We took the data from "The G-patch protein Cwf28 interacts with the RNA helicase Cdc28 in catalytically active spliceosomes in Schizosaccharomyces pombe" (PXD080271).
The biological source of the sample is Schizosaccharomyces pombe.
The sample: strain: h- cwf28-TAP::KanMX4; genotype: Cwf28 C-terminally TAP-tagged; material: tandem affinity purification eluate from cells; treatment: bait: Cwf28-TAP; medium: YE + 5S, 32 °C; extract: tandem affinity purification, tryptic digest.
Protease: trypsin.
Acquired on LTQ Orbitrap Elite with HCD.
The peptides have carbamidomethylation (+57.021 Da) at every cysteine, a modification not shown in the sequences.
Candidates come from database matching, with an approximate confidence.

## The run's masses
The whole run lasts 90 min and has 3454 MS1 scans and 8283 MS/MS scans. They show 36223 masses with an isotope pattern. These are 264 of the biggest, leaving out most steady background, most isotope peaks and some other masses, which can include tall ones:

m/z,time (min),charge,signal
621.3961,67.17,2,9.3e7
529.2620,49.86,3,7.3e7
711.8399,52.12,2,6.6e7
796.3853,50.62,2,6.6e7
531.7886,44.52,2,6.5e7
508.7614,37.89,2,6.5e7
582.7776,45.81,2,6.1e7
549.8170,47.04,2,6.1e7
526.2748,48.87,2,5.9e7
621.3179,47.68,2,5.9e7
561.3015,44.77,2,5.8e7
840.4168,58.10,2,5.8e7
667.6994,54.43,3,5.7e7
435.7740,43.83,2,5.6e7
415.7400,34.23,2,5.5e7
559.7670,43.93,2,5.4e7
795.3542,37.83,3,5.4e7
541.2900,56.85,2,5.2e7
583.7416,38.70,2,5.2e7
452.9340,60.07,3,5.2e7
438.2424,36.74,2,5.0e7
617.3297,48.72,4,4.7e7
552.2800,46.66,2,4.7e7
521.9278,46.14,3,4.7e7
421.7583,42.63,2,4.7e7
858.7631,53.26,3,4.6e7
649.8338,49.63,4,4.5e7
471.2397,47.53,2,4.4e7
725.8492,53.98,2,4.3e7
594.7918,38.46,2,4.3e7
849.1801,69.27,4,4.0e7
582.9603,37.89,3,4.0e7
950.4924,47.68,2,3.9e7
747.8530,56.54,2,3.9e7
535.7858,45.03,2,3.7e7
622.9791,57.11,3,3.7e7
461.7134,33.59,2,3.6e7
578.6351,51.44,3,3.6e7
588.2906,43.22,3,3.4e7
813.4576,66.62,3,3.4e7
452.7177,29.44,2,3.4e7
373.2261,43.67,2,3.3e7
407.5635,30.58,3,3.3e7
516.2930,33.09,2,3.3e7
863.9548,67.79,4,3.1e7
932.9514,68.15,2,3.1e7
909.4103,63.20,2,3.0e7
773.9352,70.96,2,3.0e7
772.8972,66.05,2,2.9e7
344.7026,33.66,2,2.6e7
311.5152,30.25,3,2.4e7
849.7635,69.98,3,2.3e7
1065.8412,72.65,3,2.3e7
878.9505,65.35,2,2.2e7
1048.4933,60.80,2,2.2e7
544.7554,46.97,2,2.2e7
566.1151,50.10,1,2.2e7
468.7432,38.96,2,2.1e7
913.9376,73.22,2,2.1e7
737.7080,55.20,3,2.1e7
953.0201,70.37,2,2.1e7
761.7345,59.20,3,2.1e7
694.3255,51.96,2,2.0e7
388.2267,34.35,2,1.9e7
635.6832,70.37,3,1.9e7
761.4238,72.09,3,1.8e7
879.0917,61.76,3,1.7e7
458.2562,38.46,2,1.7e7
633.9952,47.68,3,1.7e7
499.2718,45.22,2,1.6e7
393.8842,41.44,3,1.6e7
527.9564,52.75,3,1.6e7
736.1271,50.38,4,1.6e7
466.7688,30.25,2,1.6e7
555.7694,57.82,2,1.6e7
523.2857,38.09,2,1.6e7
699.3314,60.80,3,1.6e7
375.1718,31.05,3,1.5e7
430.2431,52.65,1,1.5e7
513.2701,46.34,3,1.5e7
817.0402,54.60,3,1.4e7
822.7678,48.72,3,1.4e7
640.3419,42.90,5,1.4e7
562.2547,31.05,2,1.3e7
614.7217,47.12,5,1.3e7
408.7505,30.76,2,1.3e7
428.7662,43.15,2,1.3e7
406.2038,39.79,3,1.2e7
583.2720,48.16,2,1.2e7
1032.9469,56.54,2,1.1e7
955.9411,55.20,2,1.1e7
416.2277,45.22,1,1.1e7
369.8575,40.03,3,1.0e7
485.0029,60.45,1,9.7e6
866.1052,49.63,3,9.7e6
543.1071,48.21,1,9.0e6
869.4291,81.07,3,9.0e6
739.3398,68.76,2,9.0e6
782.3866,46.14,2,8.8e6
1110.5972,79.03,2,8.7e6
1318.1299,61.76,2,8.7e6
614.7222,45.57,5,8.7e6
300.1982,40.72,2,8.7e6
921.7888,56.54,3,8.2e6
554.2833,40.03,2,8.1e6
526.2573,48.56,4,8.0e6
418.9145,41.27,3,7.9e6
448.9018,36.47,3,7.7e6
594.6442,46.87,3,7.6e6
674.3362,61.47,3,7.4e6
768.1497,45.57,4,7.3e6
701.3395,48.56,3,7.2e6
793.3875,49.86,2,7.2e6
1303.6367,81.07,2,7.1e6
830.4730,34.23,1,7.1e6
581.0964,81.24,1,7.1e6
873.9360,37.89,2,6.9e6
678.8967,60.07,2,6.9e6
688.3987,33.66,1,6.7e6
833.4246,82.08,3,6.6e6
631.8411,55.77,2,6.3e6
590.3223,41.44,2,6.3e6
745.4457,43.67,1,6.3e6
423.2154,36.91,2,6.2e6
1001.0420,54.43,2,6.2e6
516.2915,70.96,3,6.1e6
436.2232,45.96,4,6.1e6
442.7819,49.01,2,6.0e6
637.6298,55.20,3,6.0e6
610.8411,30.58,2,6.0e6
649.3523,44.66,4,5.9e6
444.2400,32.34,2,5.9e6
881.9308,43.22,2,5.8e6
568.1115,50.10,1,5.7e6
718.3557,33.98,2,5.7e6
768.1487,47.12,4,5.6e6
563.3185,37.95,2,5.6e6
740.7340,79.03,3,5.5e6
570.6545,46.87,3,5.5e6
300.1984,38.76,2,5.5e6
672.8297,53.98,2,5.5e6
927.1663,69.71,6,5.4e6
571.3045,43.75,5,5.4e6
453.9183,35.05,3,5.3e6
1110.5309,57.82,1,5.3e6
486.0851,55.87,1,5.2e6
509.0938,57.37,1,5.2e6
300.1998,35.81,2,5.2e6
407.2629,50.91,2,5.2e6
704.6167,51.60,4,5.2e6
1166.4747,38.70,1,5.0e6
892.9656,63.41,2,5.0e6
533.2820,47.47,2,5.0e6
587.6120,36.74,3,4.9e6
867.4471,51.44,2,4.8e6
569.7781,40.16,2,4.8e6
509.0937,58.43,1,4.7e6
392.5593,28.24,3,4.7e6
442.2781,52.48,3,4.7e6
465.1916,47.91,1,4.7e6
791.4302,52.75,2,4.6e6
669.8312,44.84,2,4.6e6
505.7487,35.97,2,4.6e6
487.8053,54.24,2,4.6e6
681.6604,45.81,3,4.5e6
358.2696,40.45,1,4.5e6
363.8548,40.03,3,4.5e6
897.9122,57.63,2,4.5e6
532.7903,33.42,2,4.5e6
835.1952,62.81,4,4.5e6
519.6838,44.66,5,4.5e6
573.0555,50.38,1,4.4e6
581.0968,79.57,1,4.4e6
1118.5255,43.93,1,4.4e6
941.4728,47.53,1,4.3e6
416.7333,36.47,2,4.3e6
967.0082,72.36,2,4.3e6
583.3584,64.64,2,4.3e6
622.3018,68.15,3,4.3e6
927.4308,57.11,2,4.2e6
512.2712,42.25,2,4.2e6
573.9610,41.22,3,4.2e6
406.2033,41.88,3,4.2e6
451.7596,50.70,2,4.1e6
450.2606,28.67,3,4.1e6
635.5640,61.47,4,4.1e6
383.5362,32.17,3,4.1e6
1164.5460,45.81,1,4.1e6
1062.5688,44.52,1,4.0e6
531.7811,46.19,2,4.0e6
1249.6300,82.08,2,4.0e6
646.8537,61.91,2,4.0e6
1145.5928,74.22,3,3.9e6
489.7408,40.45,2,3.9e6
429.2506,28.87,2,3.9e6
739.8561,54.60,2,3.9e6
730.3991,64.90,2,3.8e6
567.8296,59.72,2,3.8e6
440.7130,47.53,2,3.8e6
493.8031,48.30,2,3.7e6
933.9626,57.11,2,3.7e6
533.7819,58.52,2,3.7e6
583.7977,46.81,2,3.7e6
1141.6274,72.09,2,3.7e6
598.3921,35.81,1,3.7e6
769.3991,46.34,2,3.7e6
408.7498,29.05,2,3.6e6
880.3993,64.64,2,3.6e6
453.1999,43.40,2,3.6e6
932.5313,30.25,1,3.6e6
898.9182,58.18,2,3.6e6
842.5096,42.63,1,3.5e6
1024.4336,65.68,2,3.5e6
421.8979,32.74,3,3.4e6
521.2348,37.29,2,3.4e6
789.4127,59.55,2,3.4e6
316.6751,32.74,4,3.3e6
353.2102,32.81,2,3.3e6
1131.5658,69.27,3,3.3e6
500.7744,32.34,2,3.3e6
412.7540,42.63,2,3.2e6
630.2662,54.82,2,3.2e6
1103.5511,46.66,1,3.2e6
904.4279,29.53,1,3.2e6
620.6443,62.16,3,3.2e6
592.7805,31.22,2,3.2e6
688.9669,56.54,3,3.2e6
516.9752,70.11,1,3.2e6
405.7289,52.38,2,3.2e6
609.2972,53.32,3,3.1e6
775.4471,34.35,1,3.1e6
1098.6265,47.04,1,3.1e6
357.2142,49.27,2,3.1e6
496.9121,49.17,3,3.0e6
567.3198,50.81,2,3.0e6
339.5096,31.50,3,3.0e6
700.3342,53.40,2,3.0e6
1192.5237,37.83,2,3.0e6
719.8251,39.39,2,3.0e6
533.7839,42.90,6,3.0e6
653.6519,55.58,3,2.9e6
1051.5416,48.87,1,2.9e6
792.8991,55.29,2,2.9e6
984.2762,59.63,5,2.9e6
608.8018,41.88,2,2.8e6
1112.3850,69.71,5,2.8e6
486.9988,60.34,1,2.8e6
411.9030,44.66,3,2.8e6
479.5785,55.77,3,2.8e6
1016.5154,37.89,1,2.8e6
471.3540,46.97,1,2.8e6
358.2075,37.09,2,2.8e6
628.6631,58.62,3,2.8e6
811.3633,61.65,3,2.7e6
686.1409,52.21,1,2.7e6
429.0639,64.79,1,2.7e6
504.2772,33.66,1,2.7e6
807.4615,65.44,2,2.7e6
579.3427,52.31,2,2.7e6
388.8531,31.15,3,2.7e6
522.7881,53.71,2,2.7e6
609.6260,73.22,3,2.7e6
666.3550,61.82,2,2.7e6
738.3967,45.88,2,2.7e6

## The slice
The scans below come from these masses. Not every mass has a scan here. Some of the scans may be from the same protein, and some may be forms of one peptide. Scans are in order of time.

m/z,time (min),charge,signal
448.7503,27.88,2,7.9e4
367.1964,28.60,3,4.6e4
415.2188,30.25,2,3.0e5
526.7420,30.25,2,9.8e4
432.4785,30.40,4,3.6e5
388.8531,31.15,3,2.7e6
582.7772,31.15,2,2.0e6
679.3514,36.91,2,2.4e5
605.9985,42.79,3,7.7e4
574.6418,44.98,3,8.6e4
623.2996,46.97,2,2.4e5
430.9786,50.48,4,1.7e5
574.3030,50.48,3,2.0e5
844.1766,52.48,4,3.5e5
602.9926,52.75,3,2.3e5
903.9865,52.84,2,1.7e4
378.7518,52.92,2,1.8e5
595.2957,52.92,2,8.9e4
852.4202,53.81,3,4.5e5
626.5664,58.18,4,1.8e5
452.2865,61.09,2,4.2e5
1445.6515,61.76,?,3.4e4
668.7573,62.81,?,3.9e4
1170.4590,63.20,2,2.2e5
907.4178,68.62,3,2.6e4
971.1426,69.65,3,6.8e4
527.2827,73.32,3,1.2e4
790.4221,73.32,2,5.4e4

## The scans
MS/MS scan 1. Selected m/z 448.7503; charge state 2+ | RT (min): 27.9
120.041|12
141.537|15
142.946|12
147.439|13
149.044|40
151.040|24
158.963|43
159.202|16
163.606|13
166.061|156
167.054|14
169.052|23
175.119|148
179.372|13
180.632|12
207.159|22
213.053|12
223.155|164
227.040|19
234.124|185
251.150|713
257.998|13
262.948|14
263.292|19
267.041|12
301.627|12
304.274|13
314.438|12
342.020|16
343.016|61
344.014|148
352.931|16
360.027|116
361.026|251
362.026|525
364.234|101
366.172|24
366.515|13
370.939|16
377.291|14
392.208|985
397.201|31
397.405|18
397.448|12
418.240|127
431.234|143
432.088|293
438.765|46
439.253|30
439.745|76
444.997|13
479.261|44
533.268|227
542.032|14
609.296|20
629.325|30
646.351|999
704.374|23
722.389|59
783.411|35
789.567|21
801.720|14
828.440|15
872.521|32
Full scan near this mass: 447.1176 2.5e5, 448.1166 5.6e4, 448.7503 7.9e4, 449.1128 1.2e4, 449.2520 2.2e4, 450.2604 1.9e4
Top candidate: LHLDKDR - 99%
Matched peaks:
| m/z | ion |
|---|---|
| 175.119 | y1 |
| 223.155 | a2 |
| 251.150 | b2 |
| 364.234 | b3 |
| 392.208 | y6(2+) |
| 418.240 | y3 |
| 439.745 | p-H2O(2+) |
| 479.261 | b4 |
| 533.268 | y4 |
| 629.325 | y5-NH3 |
| 646.351 | y5 |
| 704.374 | b6-H2O |
| 722.389 | b6 |
| 783.411 | y6 |

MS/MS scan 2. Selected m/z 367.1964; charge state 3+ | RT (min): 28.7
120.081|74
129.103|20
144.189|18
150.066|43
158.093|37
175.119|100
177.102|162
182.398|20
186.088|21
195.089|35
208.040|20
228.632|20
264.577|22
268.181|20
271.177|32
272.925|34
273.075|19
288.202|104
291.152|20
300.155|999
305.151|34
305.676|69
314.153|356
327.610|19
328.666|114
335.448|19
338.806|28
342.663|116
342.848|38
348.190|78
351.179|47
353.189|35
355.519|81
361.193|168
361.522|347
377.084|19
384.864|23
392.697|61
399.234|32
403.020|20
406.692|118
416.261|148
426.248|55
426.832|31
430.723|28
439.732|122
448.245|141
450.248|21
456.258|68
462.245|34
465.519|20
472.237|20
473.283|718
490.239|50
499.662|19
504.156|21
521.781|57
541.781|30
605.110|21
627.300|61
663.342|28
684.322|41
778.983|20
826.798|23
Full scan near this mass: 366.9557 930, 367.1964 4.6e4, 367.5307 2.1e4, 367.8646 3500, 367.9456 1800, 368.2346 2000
Top candidate: GFREHGQIR - 99%
Matched peaks:
| m/z | ion |
|---|---|
| 120.081 | imm F |
| 158.093 | y1-NH3 |
| 175.119 | y1 |
| 177.102 | a2 |
| 186.088 | internal-GQ |
| 195.089 | internal-HG |
| 228.632 | y4-NH3(2+) |
| 271.177 | y2-NH3 |
| 288.202 | y2 |
| 305.151 | b5-H2O(2+) |
| 305.676 | y5(2+) |
| 314.153 | b5(2+) |
| 342.663 | b6(2+) |
| 348.190 | y8(3+) |
| 361.193 | b3 |
| 361.522 | p-NH3(3+) |
| 399.234 | y3-NH3 |
| 406.692 | b7(2+) |
| 416.261 | y3 |
| 439.732 | y7-NH3(2+) |
| 448.245 | y7(2+) |
| 456.258 | y4-NH3 |
| 462.245 | a4 |
| 473.283 | y4 |
| 490.239 | b4 |
| 521.781 | y8(2+) |
| 627.300 | b5 |
| 684.322 | b6 |

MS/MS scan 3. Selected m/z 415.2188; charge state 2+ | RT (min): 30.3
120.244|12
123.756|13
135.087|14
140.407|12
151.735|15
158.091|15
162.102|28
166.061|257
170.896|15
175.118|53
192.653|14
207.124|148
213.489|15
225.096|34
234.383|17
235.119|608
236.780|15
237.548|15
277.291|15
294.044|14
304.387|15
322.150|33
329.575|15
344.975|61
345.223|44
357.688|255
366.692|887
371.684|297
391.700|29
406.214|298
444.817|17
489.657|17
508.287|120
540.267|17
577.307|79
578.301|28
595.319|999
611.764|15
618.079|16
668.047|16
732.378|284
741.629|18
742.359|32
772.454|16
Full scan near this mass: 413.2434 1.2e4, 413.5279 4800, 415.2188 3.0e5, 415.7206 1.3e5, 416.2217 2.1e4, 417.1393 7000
Top candidate: PHSYGIR - 99%
Matched peaks:
| m/z | ion |
|---|---|
| 158.091 | y1-NH3 |
| 175.118 | y1 |
| 207.124 | a2 |
| 225.096 | internal-HS |
| 235.119 | b2 |
| 322.150 | b3 |
| 345.223 | y3 |
| 357.688 | y6-H2O(2+) |
| 366.692 | y6(2+) |
| 406.214 | p-H2O(2+) |
| 508.287 | y4 |
| 577.307 | y5-H2O |
| 595.319 | y5 |
| 732.378 | y6 |

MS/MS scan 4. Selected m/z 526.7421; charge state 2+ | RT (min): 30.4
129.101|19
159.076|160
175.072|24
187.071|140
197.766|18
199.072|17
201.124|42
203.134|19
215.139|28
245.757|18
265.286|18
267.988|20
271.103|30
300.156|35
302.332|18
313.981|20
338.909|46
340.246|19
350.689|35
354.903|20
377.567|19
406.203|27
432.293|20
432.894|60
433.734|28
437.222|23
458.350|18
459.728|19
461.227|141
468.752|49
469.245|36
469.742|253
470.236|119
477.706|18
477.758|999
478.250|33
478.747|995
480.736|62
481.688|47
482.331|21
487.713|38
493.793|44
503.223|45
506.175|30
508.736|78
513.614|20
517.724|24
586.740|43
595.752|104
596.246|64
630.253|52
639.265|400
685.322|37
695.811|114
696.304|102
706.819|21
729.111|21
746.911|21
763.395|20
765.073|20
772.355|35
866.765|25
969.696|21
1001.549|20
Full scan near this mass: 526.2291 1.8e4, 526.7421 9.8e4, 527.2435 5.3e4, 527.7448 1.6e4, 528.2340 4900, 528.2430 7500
Top candidate: unknown

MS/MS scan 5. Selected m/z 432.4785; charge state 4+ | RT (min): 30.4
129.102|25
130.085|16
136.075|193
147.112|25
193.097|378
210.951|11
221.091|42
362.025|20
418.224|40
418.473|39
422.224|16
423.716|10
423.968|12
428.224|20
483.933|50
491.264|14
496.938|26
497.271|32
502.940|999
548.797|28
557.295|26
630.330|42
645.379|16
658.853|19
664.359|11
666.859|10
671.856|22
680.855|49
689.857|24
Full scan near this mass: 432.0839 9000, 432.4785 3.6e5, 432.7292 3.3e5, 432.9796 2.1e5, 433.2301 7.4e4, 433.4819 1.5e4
Top candidate: QAANSGVRFTAYNSIK - 45%
Matched peaks:
| m/z | ion |
|---|---|
| 129.102 | y1-H2O |
| 130.085 | y1-NH3 |
| 136.075 | imm Y |
| 147.112 | y1 |
| 428.224 | p-NH3(4+) |
| 671.856 | y12(2+) |

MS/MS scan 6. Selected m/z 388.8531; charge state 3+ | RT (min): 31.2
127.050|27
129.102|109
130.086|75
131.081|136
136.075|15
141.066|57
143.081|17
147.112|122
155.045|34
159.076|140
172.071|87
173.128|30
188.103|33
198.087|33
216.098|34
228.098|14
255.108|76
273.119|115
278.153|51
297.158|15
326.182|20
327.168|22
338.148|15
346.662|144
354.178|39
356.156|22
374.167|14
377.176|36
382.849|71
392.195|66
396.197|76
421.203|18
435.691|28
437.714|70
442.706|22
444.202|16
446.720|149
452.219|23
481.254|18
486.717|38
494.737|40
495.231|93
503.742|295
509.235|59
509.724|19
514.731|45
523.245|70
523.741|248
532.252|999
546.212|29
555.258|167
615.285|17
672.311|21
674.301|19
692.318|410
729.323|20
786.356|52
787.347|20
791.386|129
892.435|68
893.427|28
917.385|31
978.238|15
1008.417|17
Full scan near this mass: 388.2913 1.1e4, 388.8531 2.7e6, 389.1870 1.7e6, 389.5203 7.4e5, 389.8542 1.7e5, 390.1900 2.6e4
Top candidate: TGNTVHYNMK - 99%
Matched peaks:
| m/z | ion |
|---|---|
| 129.102 | y1-H2O |
| 130.086 | y1-NH3 |
| 131.081 | a2 |
| 136.075 | imm Y |
| 141.066 | b2-H2O |
| 147.112 | y1 |
| 159.076 | b2 |
| 172.071 | internal-GN |
| 188.103 | internal-NT-CO |
| 198.087 | internal-NT-H2O |
| 216.098 | internal-NT |
| 255.108 | b3-H2O |
| 273.119 | b3 |
| 278.153 | y2 |
| 338.148 | y5-NH3(2+) |
| 346.662 | y5(2+) |
| 356.156 | b4-H2O |
| 374.167 | b4 |
| 382.849 | p-H2O(3+) |
| 392.195 | y3 |
| 396.197 | y6(2+) |
| 435.691 | b8-NH3(2+) |
| 437.714 | y7-H2O(2+) |
| 444.202 | b8(2+) |
| 446.720 | y7(2+) |
| 494.737 | y8-H2O(2+) |
| 495.231 | y8-NH3(2+) |
| 503.742 | y8(2+) |
| 509.724 | b9(2+) |
| 523.245 | y9-H2O(2+) |
| 523.741 | y9-NH3(2+) |
| 532.252 | y9(2+) |
| 546.212 | internal-HYNM |
| 555.258 | y4 |
| 692.318 | y5 |
| 791.386 | y6 |
| 892.435 | y7 |

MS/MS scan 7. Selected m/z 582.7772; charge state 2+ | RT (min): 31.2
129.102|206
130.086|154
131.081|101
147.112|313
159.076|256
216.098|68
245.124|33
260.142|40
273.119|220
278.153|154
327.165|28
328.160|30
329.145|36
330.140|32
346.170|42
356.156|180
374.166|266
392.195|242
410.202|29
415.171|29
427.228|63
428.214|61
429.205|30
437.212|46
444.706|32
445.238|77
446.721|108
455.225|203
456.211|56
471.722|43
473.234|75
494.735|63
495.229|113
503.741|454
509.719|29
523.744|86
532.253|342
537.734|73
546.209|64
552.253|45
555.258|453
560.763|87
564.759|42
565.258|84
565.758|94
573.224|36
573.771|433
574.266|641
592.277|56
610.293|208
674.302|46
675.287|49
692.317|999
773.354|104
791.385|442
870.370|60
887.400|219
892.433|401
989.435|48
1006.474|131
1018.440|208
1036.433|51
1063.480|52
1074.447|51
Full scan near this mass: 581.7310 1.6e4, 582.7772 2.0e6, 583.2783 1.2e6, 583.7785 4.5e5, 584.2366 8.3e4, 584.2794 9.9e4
Same neutral mass as scan 6, in a different charge state and at about the same time. The peaks in common include that scan's y3, y4, y5, y6, y7, y7(2+), y8(2+) and y9(2+).
Top candidate: TGNTVHYNMK - 99%
Matched peaks:
| m/z | ion |
|---|---|
| 129.102 | y1-H2O |
| 130.086 | y1-NH3 |
| 131.081 | a2 |
| 147.112 | y1 |
| 159.076 | b2 |
| 216.098 | internal-NT |
| 245.124 | a3 |
| 260.142 | y2-H2O |
| 273.119 | b3 |
| 278.153 | y2 |
| 346.170 | a4 |
| 356.156 | b4-H2O |
| 374.166 | b4 |
| 392.195 | y3 |
| 415.171 | internal-HYN |
| 445.238 | a5 |
| 446.721 | y7(2+) |
| 455.225 | b5-H2O |
| 456.211 | b5-NH3 |
| 473.234 | b5 |
| 494.735 | y8-H2O(2+) |
| 495.229 | y8-NH3(2+) |
| 503.741 | y8(2+) |
| 509.719 | b9(2+) |
| 523.744 | y9-NH3(2+) |
| 532.253 | y9(2+) |
| 546.209 | internal-HYNM |
| 555.258 | y4 |
| 573.771 | p-H2O(2+) |
| 574.266 | p-NH3(2+) |
| 592.277 | b6-H2O |
| 610.293 | b6 |
| 675.287 | y5-NH3 |
| 692.317 | y5 |
| 773.354 | b7 |
| 791.385 | y6 |
| 870.370 | b8-NH3 |
| 887.400 | b8 |
| 892.433 | y7 |
| 1006.474 | y8 |
| 1018.440 | b9 |

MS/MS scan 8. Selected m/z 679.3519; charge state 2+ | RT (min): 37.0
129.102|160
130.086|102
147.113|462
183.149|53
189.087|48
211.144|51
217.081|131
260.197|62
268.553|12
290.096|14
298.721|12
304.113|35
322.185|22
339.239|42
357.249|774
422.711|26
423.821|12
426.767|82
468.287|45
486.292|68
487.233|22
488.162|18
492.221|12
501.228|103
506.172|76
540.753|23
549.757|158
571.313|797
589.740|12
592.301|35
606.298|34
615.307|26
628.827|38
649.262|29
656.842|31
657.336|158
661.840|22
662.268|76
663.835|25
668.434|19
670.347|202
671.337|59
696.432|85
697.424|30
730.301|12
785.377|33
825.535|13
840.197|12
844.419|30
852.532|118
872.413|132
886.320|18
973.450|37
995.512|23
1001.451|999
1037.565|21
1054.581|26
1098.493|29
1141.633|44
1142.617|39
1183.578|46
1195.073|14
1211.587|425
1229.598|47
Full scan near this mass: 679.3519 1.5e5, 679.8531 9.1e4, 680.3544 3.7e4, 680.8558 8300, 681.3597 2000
Top candidate: TDSSDRPIEPLK - 99%
Matched peaks:
| m/z | ion |
|---|---|
| 129.102 | y1-H2O |
| 130.086 | y1-NH3 |
| 147.113 | y1 |
| 183.149 | internal-PI-CO |
| 189.087 | a2 |
| 211.144 | internal-PI |
| 217.081 | b2 |
| 260.197 | y2 |
| 290.096 | internal-DSS |
| 304.113 | b3 |
| 339.239 | y3-H2O |
| 357.249 | y3 |
| 426.767 | y7(2+) |
| 468.287 | y4-H2O |
| 486.292 | y4 |
| 488.162 | b5-H2O |
| 492.221 | b9-H2O(2+) |
| 501.228 | b9(2+) |
| 506.172 | b5 |
| 540.753 | b10-H2O(2+) |
| 549.757 | b10(2+) |
| 571.313 | y10(2+) |
| 606.298 | b11(2+) |
| 628.827 | y11(2+) |
| 662.268 | b6 |
| 670.347 | p-H2O(2+) |
| 696.432 | y6 |
| 844.419 | a8 |
| 852.532 | y7 |
| 872.413 | b8 |
| 973.450 | a9 |
| 1001.451 | b9 |
| 1037.565 | y9-NH3 |
| 1054.581 | y9 |
| 1098.493 | b10 |
| 1141.633 | y10 |
| 1211.587 | b11 |

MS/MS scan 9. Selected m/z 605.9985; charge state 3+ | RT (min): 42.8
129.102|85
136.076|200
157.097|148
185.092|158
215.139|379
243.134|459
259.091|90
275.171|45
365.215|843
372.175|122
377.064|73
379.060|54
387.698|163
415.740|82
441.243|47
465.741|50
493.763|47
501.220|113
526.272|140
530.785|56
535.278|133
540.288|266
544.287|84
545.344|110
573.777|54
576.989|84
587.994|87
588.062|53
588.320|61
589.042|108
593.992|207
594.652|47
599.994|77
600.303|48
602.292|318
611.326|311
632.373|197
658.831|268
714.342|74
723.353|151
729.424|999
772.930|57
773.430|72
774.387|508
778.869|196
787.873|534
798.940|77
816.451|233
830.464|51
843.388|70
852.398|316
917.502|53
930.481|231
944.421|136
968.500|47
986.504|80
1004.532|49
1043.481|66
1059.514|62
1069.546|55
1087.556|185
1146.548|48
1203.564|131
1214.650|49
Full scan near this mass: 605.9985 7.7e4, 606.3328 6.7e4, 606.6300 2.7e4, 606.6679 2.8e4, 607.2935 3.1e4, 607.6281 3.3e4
Top candidate: SPSTTKPLSSTPSGSLLR - 99%
Matched peaks:
| m/z | ion |
|---|---|
| 157.097 | a2 |
| 185.092 | b2 |
| 365.215 | y7(2+) |
| 415.740 | y8(2+) |
| 441.243 | b9-H2O(2+) |
| 493.763 | b10(2+) |
| 535.278 | b11-H2O(2+) |
| 544.287 | b11(2+) |
| 545.344 | y5 |
| 576.989 | y17(3+) |
| 599.994 | p-H2O(3+) |
| 632.373 | y6 |
| 729.424 | y7 |
| 772.930 | y15(2+) |
| 773.430 | y15(2+) iso1 |
| 816.451 | y16(2+) |
| 830.464 | y8 |
| 917.502 | y9 |
| 968.500 | b10-H2O |
| 986.504 | b10 |
| 1004.532 | y10 |
| 1069.546 | b11-H2O |
| 1087.556 | b11 |
| 1214.650 | y12 |

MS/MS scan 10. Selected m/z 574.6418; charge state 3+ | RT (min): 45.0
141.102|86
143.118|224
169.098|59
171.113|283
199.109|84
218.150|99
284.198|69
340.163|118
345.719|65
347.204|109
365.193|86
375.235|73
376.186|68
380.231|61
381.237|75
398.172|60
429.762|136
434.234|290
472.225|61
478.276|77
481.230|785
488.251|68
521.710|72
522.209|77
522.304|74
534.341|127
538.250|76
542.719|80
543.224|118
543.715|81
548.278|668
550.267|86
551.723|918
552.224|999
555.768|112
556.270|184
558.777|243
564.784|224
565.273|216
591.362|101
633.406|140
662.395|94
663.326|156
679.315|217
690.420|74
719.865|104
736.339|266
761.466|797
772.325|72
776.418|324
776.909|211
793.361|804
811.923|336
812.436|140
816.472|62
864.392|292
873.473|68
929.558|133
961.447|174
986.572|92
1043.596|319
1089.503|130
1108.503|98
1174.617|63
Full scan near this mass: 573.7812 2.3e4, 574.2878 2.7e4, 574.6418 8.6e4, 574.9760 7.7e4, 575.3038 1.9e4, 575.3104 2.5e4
Top candidate: VAIIHVGAPAGGMNSATR - 99%
Matched peaks:
| m/z | ion |
|---|---|
| 141.102 | internal-AP-CO |
| 143.118 | a2 |
| 169.098 | internal-AP |
| 171.113 | b2 |
| 284.198 | b3 |
| 340.163 | y6(2+) |
| 345.719 | b7(2+) |
| 347.204 | y3 |
| 365.193 | internal-HVGA |
| 381.237 | b8(2+) |
| 429.762 | b9(2+) |
| 434.234 | y4 |
| 472.225 | y10-H2O(2+) |
| 481.230 | y10(2+) |
| 522.304 | b12(2+) |
| 534.341 | b5 |
| 548.278 | y5 |
| 633.406 | b6 |
| 663.326 | y14(2+) |
| 679.315 | y6 |
| 690.420 | b7 |
| 719.865 | y15(2+) |
| 736.339 | y7 |
| 761.466 | b8 |
| 793.361 | y8 |
| 811.923 | y17(2+) |
| 864.392 | y9 |
| 929.558 | b10 |
| 961.447 | y10 |
| 986.572 | b11 |
| 1043.596 | b12 |
| 1089.503 | y12 |

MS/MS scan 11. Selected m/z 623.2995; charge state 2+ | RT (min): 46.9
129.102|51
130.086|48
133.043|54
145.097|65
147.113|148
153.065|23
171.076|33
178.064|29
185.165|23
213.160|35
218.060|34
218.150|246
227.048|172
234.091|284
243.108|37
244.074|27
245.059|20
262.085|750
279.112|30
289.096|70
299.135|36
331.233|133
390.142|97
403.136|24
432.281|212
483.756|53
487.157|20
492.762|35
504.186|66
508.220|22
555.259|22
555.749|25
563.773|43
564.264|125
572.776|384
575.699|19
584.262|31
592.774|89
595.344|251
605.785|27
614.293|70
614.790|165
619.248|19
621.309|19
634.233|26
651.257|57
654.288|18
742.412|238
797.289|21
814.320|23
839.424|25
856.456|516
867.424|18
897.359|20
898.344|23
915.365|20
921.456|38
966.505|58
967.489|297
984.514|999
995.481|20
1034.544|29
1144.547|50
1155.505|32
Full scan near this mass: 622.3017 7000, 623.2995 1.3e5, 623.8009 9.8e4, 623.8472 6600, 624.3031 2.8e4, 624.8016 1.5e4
Top candidate: TCQNFYTLAK - 99%
Matched peaks:
| m/z | ion |
|---|---|
| 129.102 | y1-H2O |
| 130.086 | y1-NH3 |
| 133.043 | imm C(cam) |
| 147.113 | y1 |
| 218.150 | y2 |
| 234.091 | a2 |
| 243.108 | internal-QN |
| 244.074 | b2-H2O |
| 262.085 | b2 |
| 289.096 | internal-CQ |
| 331.233 | y3 |
| 390.142 | b3 |
| 432.281 | y4 |
| 483.756 | y8-H2O(2+) |
| 487.157 | b4-NH3 |
| 492.762 | y8(2+) |
| 504.186 | b4 |
| 563.773 | y9-H2O(2+) |
| 564.264 | y9-NH3(2+) |
| 572.776 | y9(2+) |
| 595.344 | y5 |
| 614.293 | p-H2O(2+) |
| 614.790 | p-NH3(2+) |
| 634.233 | b5-NH3 |
| 651.257 | b5 |
| 742.412 | y6 |
| 797.289 | b6-NH3 |
| 814.320 | b6 |
| 839.424 | y7-NH3 |
| 856.456 | y7 |
| 897.359 | b7-H2O |
| 898.344 | b7-NH3 |
| 915.365 | b7 |
| 966.505 | y8-H2O |
| 967.489 | y8-NH3 |
| 984.514 | y8 |
| 1144.547 | y9 |

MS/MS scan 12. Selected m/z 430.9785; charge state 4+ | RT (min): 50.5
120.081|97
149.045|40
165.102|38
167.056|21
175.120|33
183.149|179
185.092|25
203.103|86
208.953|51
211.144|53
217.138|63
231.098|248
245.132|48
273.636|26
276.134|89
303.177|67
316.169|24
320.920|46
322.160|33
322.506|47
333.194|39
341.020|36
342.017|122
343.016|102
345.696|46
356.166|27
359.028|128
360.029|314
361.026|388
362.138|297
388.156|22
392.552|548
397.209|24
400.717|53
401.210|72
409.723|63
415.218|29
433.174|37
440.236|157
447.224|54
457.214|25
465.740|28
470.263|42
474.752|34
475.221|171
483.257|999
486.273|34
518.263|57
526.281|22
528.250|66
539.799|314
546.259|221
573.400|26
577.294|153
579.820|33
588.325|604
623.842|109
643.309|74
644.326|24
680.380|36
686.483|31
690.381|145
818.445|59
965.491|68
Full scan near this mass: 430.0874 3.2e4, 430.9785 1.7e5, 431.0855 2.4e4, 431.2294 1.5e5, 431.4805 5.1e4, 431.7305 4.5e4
Top candidate: TEMLAPIFQLHHQR - 99%
Matched peaks:
| m/z | ion |
|---|---|
| 120.081 | imm F |
| 175.120 | y1 |
| 183.149 | internal-PI-CO |
| 203.103 | a2 |
| 211.144 | internal-PI |
| 217.138 | internal-ML-CO |
| 231.098 | b2 |
| 245.132 | internal-ML |
| 276.134 | internal-FQ |
| 303.177 | y2 |
| 316.169 | internal-MLA |
| 322.506 | y7(3+) |
| 345.696 | y5(2+) |
| 362.138 | b3 |
| 392.552 | y9(3+) |
| 401.210 | y6-NH3(2+) |
| 409.723 | y6(2+) |
| 440.236 | y3 |
| 447.224 | a4 |
| 457.214 | b4-H2O |
| 475.221 | b4 |
| 483.257 | y7(2+) |
| 486.273 | internal-PIFQ |
| 518.263 | a5 |
| 528.250 | b5-H2O |
| 539.799 | y8(2+) |
| 546.259 | b5 |
| 577.294 | y4 |
| 588.325 | y9(2+) |
| 623.842 | y10(2+) |
| 643.309 | b6 |
| 680.380 | y11(2+) |
| 690.381 | y5 |
| 818.445 | y6 |

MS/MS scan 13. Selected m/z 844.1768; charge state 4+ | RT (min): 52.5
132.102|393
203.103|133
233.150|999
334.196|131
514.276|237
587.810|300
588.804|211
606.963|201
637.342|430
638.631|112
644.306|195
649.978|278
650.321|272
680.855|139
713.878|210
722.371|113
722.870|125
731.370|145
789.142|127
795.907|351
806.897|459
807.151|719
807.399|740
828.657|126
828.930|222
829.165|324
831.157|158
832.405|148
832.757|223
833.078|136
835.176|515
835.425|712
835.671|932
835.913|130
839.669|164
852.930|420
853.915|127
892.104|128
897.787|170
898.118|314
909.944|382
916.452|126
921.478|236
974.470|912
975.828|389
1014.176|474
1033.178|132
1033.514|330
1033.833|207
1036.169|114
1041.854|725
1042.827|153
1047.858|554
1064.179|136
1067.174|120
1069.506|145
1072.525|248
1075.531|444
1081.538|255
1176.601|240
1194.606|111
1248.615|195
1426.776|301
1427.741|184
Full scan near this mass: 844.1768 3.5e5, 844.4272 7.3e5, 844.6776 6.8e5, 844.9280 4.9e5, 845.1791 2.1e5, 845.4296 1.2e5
Top candidate: RQPAPPATAHFVSTENNEPVTLHPVAYDTTI - 98%
Matched peaks:
| m/z | ion |
|---|---|
| 132.102 | y1 |
| 203.103 | internal-TT |
| 233.150 | y2 |
| 334.196 | y3 |
| 514.276 | b10(2+) |
| 587.810 | b11(2+) |
| 606.963 | b17(3+) |
| 637.342 | b12(2+) |
| 649.978 | b18(3+) |
| 680.855 | b13(2+) |
| 713.878 | y13(2+) |
| 722.371 | b14-H2O(2+) |
| 722.870 | b14-NH3(2+) |
| 731.370 | b14(2+) |
| 795.907 | b15(2+) |
| 832.405 | b23(3+) |
| 835.425 | y15(2+) |
| 839.669 | p-H2O(4+) |
| 852.930 | b16(2+) |
| 897.787 | b25(3+) |
| 898.118 | b25(3+) iso1 |
| 909.944 | b17(2+) |
| 921.478 | b26(3+) |
| 974.470 | b18(2+) |
| 975.828 | b27(3+) |
| 1014.176 | b28(3+) |
| 1047.858 | b29(3+) |
| 1072.525 | b20(2+) |
| 1081.538 | b30(3+) |
| 1426.776 | y13 |

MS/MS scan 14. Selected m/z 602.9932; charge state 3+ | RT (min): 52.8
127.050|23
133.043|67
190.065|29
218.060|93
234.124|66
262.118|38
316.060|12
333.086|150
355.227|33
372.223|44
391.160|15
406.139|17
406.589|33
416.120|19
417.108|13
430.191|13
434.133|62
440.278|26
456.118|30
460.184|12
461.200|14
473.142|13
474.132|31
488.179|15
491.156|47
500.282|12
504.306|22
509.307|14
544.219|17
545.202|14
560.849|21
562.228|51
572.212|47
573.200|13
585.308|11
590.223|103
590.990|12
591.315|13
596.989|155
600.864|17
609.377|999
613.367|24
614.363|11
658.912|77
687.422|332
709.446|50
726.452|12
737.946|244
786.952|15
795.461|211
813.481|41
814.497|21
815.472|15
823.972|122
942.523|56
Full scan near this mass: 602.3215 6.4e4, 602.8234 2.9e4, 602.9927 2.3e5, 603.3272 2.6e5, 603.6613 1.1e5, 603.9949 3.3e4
Top candidate: CGDTGVPLQGIPALRPR - 99%
Matched peaks:
| m/z | ion |
|---|---|
| 133.043 | a1 |
| 190.065 | a2 |
| 218.060 | b2 |
| 333.086 | b3 |
| 355.227 | y6(2+) |
| 406.139 | a4 |
| 416.120 | b4-H2O |
| 434.133 | b4 |
| 440.278 | y8(2+) |
| 473.142 | b5-H2O |
| 491.156 | b5 |
| 504.306 | y9(2+) |
| 509.307 | internal-PLQGI |
| 560.849 | y10(2+) |
| 562.228 | a6 |
| 572.212 | b6-H2O |
| 590.223 | b6 |
| 596.989 | p-H2O(3+) |
| 600.864 | y11-NH3(2+) |
| 609.377 | y11(2+) |
| 658.912 | y12(2+) |
| 687.422 | y13(2+) |
| 709.446 | y6 |
| 737.946 | y14(2+) |
| 786.952 | y15-NH3(2+) |
| 795.461 | y15(2+) |
| 823.972 | y16(2+) |

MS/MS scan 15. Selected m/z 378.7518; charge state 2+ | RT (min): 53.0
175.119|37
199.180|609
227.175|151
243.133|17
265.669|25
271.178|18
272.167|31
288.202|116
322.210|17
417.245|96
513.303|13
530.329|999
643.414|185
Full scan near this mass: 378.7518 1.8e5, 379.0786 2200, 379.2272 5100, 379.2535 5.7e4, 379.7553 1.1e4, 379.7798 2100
Top candidate: LLIVNGK - 98%
Matched peaks:
| m/z | ion |
|---|---|
| 199.180 | a2 |
| 227.175 | b2 |
| 265.669 | y5(2+) |
| 322.210 | y6(2+) |
| 417.245 | y4 |
| 513.303 | y5-NH3 |
| 530.329 | y5 |
| 643.414 | y6 |

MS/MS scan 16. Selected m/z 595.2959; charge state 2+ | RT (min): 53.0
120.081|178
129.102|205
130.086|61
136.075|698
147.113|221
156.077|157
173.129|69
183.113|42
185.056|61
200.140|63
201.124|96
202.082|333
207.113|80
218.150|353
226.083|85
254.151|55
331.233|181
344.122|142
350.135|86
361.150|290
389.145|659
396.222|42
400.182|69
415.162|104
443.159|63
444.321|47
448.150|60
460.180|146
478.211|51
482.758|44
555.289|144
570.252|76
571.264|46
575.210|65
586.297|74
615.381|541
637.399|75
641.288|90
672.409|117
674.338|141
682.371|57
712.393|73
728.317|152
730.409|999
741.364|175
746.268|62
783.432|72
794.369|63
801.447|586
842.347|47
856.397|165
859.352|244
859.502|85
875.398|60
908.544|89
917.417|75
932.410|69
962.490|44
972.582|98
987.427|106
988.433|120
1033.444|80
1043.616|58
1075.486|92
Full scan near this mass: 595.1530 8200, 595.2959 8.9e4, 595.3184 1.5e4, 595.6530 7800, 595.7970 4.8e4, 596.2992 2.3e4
Top candidate: (pyro)-QNYADGNLIAK - 99%
Matched peaks:
| m/z | ion |
|---|---|
| 129.102 | y1-H2O |
| 130.086 | y1-NH3 |
| 136.075 | imm Y |
| 147.113 | y1 |
| 200.140 | y2-H2O |
| 201.124 | y2-NH3 |
| 218.150 | y2 |
| 226.083 | b2 |
| 331.233 | y3 |
| 350.135 | internal-YAD |
| 361.150 | a3 |
| 389.145 | b3 |
| 400.182 | internal-DGNL |
| 443.159 | b4-NH3 |
| 444.321 | y4 |
| 460.180 | b4 |
| 482.758 | y9(2+) |
| 575.210 | b5 |
| 615.381 | y6 |
| 712.393 | y7-H2O |
| 730.409 | y7 |
| 746.268 | b7 |
| 783.432 | y8-H2O |
| 801.447 | y8 |
| 859.352 | b8 |

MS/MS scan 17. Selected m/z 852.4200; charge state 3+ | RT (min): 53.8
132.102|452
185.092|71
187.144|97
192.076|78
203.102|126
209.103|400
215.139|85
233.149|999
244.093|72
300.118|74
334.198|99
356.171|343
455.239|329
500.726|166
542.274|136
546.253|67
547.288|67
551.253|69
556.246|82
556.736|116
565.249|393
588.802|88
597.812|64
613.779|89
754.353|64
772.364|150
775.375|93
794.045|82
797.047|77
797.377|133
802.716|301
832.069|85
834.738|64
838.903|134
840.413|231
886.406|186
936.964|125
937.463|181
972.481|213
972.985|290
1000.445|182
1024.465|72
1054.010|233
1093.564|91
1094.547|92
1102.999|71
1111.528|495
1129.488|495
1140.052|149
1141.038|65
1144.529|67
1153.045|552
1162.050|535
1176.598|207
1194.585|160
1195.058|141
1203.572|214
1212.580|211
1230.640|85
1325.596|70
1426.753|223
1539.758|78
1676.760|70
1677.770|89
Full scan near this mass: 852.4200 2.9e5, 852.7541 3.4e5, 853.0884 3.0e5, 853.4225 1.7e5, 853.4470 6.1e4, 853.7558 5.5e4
Relative to scan 13, the neutral mass is about 818.44 Da lighter. Shared peaks include scan 13's y1, y2, y3 and y13. Moved by the same mass, divided by the ion's charge: scan 13's b17(2+) to 500.726 (b9(2+) here), b18(2+) to 565.249 (b10(2+) here).
Top candidate: AHFVSTENNEPVTLHPVAYDTTI - 99%
Matched peaks:
| m/z | ion |
|---|---|
| 132.102 | y1 |
| 185.092 | internal-TT-H2O |
| 203.102 | internal-TT |
| 209.103 | b2 |
| 215.139 | y2-H2O |
| 233.149 | y2 |
| 244.093 | internal-EN |
| 334.198 | y3 |
| 356.171 | b3 |
| 455.239 | b4 |
| 500.726 | b9(2+) |
| 542.274 | b5 |
| 546.253 | internal-PVAYD |
| 556.246 | b10-H2O(2+) |
| 556.736 | b10-NH3(2+) |
| 565.249 | b10(2+) |
| 613.779 | b11(2+) |
| 754.353 | b7-H2O |
| 772.364 | b7 |
| 838.903 | b15(2+) |
| 886.406 | b8 |
| 936.964 | b17(2+) |
| 937.463 | b17(2+) iso1 |
| 972.481 | b18(2+) |
| 972.985 | b18(2+) iso1 |
| 1000.445 | b9 |
| 1054.010 | b19(2+) |
| 1111.528 | b20(2+) |
| 1129.488 | b10 |
| 1153.045 | b21-H2O(2+) |
| 1162.050 | b21(2+) |
| 1203.572 | b22-H2O(2+) |
| 1212.580 | b22(2+) |
| 1230.640 | y11 |
| 1426.753 | y13 |

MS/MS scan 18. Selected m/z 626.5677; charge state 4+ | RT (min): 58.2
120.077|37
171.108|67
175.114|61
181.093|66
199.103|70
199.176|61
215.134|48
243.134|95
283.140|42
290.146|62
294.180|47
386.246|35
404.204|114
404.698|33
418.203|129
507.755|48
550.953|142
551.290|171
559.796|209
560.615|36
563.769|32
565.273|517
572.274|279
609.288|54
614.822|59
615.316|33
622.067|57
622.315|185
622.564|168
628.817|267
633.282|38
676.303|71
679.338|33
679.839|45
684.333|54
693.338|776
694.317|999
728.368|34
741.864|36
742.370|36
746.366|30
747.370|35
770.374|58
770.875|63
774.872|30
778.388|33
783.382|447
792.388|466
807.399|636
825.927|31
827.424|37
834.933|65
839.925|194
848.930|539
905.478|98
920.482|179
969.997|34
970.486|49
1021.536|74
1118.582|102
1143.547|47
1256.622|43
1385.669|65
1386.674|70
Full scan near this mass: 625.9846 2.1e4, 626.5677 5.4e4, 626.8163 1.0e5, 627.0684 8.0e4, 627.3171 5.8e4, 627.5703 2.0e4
Top candidate: TKRPPDGFDEIEPTLIEFQDR - 99%
Matched peaks:
| m/z | ion |
|---|---|
| 243.134 | internal-EI |
| 283.140 | y4(2+) |
| 290.146 | y2 |
| 404.204 | y6(2+) |
| 418.203 | y3 |
| 507.755 | b9(2+) |
| 559.796 | y9(2+) |
| 565.273 | y4 |
| 572.274 | b10(2+) |
| 615.316 | y10-H2O(2+) |
| 622.067 | p-H2O(4+) |
| 622.315 | p-NH3(4+) |
| 622.564 | p-NH3(4+) iso1 |
| 628.817 | b11(2+) |
| 676.303 | y5-H2O |
| 684.333 | b12-H2O(2+) |
| 693.338 | b12(2+) |
| 694.317 | y5 |
| 741.864 | b13(2+) |
| 742.370 | b13(2+) iso1 |
| 783.382 | b14-H2O(2+) |
| 792.388 | b14(2+) |
| 807.399 | y6 |
| 839.925 | b15-H2O(2+) |
| 848.930 | b15(2+) |
| 905.478 | b16(2+) |
| 920.482 | y7 |
| 969.997 | b17(2+) |
| 1021.536 | y8 |
| 1118.582 | y9 |
| 1143.547 | b10 |
| 1256.622 | b11 |
| 1385.669 | b12 |
| 1386.674 | b12 iso1 |

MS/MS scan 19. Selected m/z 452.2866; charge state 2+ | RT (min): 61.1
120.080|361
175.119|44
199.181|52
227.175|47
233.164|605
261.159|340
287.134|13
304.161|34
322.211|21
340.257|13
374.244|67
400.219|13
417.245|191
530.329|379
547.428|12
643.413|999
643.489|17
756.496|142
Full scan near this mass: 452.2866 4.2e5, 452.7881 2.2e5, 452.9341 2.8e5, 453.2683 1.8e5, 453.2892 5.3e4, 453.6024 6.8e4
Top candidate: FLLLIER - 99%
Matched peaks:
| m/z | ion |
|---|---|
| 120.080 | imm F |
| 175.119 | y1 |
| 199.181 | internal-LL-CO |
| 227.175 | internal-LL |
| 233.164 | a2 |
| 261.159 | b2 |
| 287.134 | y2-NH3 |
| 304.161 | y2 |
| 322.211 | y5(2+) |
| 340.257 | internal-LLL |
| 374.244 | b3 |
| 400.219 | y3-NH3 |
| 417.245 | y3 |
| 530.329 | y4 |
| 643.413 | y5 |
| 756.496 | y6 |

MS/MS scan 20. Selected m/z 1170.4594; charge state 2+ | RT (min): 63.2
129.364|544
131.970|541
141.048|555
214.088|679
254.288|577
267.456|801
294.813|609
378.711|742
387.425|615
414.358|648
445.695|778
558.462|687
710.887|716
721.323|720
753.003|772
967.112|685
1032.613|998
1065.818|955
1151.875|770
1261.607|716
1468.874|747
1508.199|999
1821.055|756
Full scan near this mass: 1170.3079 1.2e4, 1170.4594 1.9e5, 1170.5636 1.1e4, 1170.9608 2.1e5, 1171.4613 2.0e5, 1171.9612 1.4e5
Top candidate: no peptide assigned

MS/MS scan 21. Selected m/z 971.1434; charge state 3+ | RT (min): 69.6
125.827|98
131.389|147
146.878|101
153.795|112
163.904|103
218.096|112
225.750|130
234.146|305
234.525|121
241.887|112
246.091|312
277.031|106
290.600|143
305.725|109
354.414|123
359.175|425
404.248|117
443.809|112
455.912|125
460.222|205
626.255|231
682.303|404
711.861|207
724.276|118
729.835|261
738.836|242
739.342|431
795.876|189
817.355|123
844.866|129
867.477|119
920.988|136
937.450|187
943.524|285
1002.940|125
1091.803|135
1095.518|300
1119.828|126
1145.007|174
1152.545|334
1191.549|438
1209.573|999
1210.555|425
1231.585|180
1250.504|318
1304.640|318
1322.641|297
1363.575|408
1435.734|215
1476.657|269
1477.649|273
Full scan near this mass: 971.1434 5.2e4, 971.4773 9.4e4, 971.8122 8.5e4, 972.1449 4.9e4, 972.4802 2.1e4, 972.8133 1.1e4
Top candidate: NMITGTSQADCAILIIGGGTGEFEAGISK - 90%
Matched peaks:
| m/z | ion |
|---|---|
| 218.096 | a2 |
| 234.146 | y2 |
| 246.091 | b2 |
| 359.175 | b3 |
| 404.248 | y4 |
| 460.222 | b4 |
| 937.450 | y9 |
| 1095.518 | y11 |
| 1152.545 | y12 |
| 1191.549 | y13-H2O |
| 1209.573 | y13 |
| 1250.504 | b12 |
| 1304.640 | y14-H2O |
| 1322.641 | y14 |
| 1363.575 | b13 |
| 1435.734 | y15 |
| 1476.657 | b14 |
| 1477.649 | b14 iso1 |

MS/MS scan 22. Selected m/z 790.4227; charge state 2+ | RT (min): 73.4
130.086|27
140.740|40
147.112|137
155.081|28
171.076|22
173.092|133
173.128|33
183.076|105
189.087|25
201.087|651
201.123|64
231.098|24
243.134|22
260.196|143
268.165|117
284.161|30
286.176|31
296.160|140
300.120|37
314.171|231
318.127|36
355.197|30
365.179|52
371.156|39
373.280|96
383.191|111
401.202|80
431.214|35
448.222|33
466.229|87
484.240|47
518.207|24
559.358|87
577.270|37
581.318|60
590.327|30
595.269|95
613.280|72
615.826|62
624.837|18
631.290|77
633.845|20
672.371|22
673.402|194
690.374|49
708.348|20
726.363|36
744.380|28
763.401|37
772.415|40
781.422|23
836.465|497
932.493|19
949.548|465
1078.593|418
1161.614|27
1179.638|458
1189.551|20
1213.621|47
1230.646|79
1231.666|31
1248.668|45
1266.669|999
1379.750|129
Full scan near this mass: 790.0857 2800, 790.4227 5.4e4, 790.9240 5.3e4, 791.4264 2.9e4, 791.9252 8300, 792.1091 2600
Top candidate: EAISTELYNWLLK - 99%
Matched peaks:
| m/z | ion |
|---|---|
| 130.086 | y1-NH3 |
| 147.112 | y1 |
| 171.076 | internal-ST-H2O |
| 173.092 | a2 |
| 173.128 | internal-IS-CO |
| 183.076 | b2-H2O |
| 189.087 | internal-ST |
| 201.087 | b2 |
| 201.123 | internal-IS |
| 231.098 | internal-TE |
| 243.134 | internal-EL |
| 260.196 | y2 |
| 286.176 | a3 |
| 296.160 | b3-H2O |
| 300.120 | internal-STE-H2O |
| 314.171 | b3 |
| 318.127 | internal-STE |
| 373.280 | y3 |
| 383.191 | b4-H2O |
| 401.202 | b4 |
| 431.214 | internal-ISTE |
| 484.240 | b5-H2O |
| 559.358 | y4 |
| 581.318 | y9-H2O(2+) |
| 590.327 | y9(2+) |
| 613.280 | b6-H2O |
| 624.837 | y10-H2O(2+) |
| 631.290 | b6 |
| 633.845 | y10(2+) |
| 673.402 | y5 |
| 690.374 | y11(2+) |
| 726.363 | b7-H2O |
| 744.380 | b7 |
| 781.422 | p-H2O(2+) |
| 836.465 | y6 |
| 949.548 | y7 |
| 1078.593 | y8 |
| 1179.638 | y9 |
| 1189.551 | b10-H2O |
| 1248.668 | y10-H2O |
| 1266.669 | y10 |
| 1379.750 | y11 |

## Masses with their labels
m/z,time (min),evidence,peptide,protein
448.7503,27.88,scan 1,LHLDKDR,rpl26
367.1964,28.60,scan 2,GFREHGQIR,rpl2102 (or a close relative)
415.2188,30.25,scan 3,PHSYGIR,rpl2102 (or a close relative)
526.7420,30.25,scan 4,unknown,-
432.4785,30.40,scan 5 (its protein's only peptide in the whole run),QAANSGVRFTAYNSIK (only a guess),"SPAC19G12.05, if the peptide is right (rests on one peptide)"
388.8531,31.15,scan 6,TGNTVHYNMK,rpl39
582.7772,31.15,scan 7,TGNTVHYNMK,rpl39
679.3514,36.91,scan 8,TDSSDRPIEPLK,ppi1
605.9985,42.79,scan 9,SPSTTKPLSSTPSGSLLR,SPAC1F5.05c
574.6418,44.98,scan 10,VAIIHVGAPAGGMNSATR,pfk1
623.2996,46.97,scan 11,TCQNFYTLAK,ppi1
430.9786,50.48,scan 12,TEMLAPIFQLHHQR,cwf14
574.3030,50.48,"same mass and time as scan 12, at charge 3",TEMLAPIFQLHHQR,cwf14
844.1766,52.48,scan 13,RQPAPPATAHFVSTENNEPVTLHPVAYDTTI,rpl2102
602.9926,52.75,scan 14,CGDTGVPLQGIPALRPR,rpl3401 (or a close relative)
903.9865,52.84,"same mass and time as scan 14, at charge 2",CGDTGVPLQGIPALRPR,rpl3401 (or a close relative)
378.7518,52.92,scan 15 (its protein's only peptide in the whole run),LLIVNGK,dhc1 (rests on one peptide)
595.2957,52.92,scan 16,(pyro)-QNYADGNLIAK,cwf14
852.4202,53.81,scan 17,AHFVSTENNEPVTLHPVAYDTTI,rpl2102 (or a close relative)
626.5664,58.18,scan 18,TKRPPDGFDEIEPTLIEFQDR,cwf14
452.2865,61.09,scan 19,FLLLIER,rpl26
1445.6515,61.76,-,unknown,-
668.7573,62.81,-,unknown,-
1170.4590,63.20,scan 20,unknown,-
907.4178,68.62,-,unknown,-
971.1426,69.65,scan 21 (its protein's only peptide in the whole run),NMITGTSQADCAILIIGGGTGEFEAGISK,tef102 (rests on one peptide)
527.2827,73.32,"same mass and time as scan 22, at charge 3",EAISTELYNWLLK,cwf14
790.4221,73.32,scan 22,EAISTELYNWLLK,cwf14

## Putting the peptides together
- Scans 1 and 19: 2 peptides of Large ribosomal subunit protein uL24 (rpl26, P78946). These scans cover residues 77-83 and 108-114 of its 126 residues.
- Scans 2, 3, 13 and 17: 4 peptides of Large ribosomal subunit protein eL21B (rpl2102, O42706). These scans cover residues 2-8, 18-26 and 130-160 of its 160 residues. 3 of the peptides could also come from a close relative.
- Scans 8 and 11: 2 peptides of Peptidyl-prolyl cis-trans isomerase ppi1 (ppi1, P87051). These scans cover residues 25-34 and 137-148 of its 155 residues.
- Scans 12, 16, 18 and 22: 4 peptides of Pre-mRNA-splicing factor cwf14 (cwf14, O74772). These scans cover residues 9-29, 43-56 and 68-91 of its 146 residues.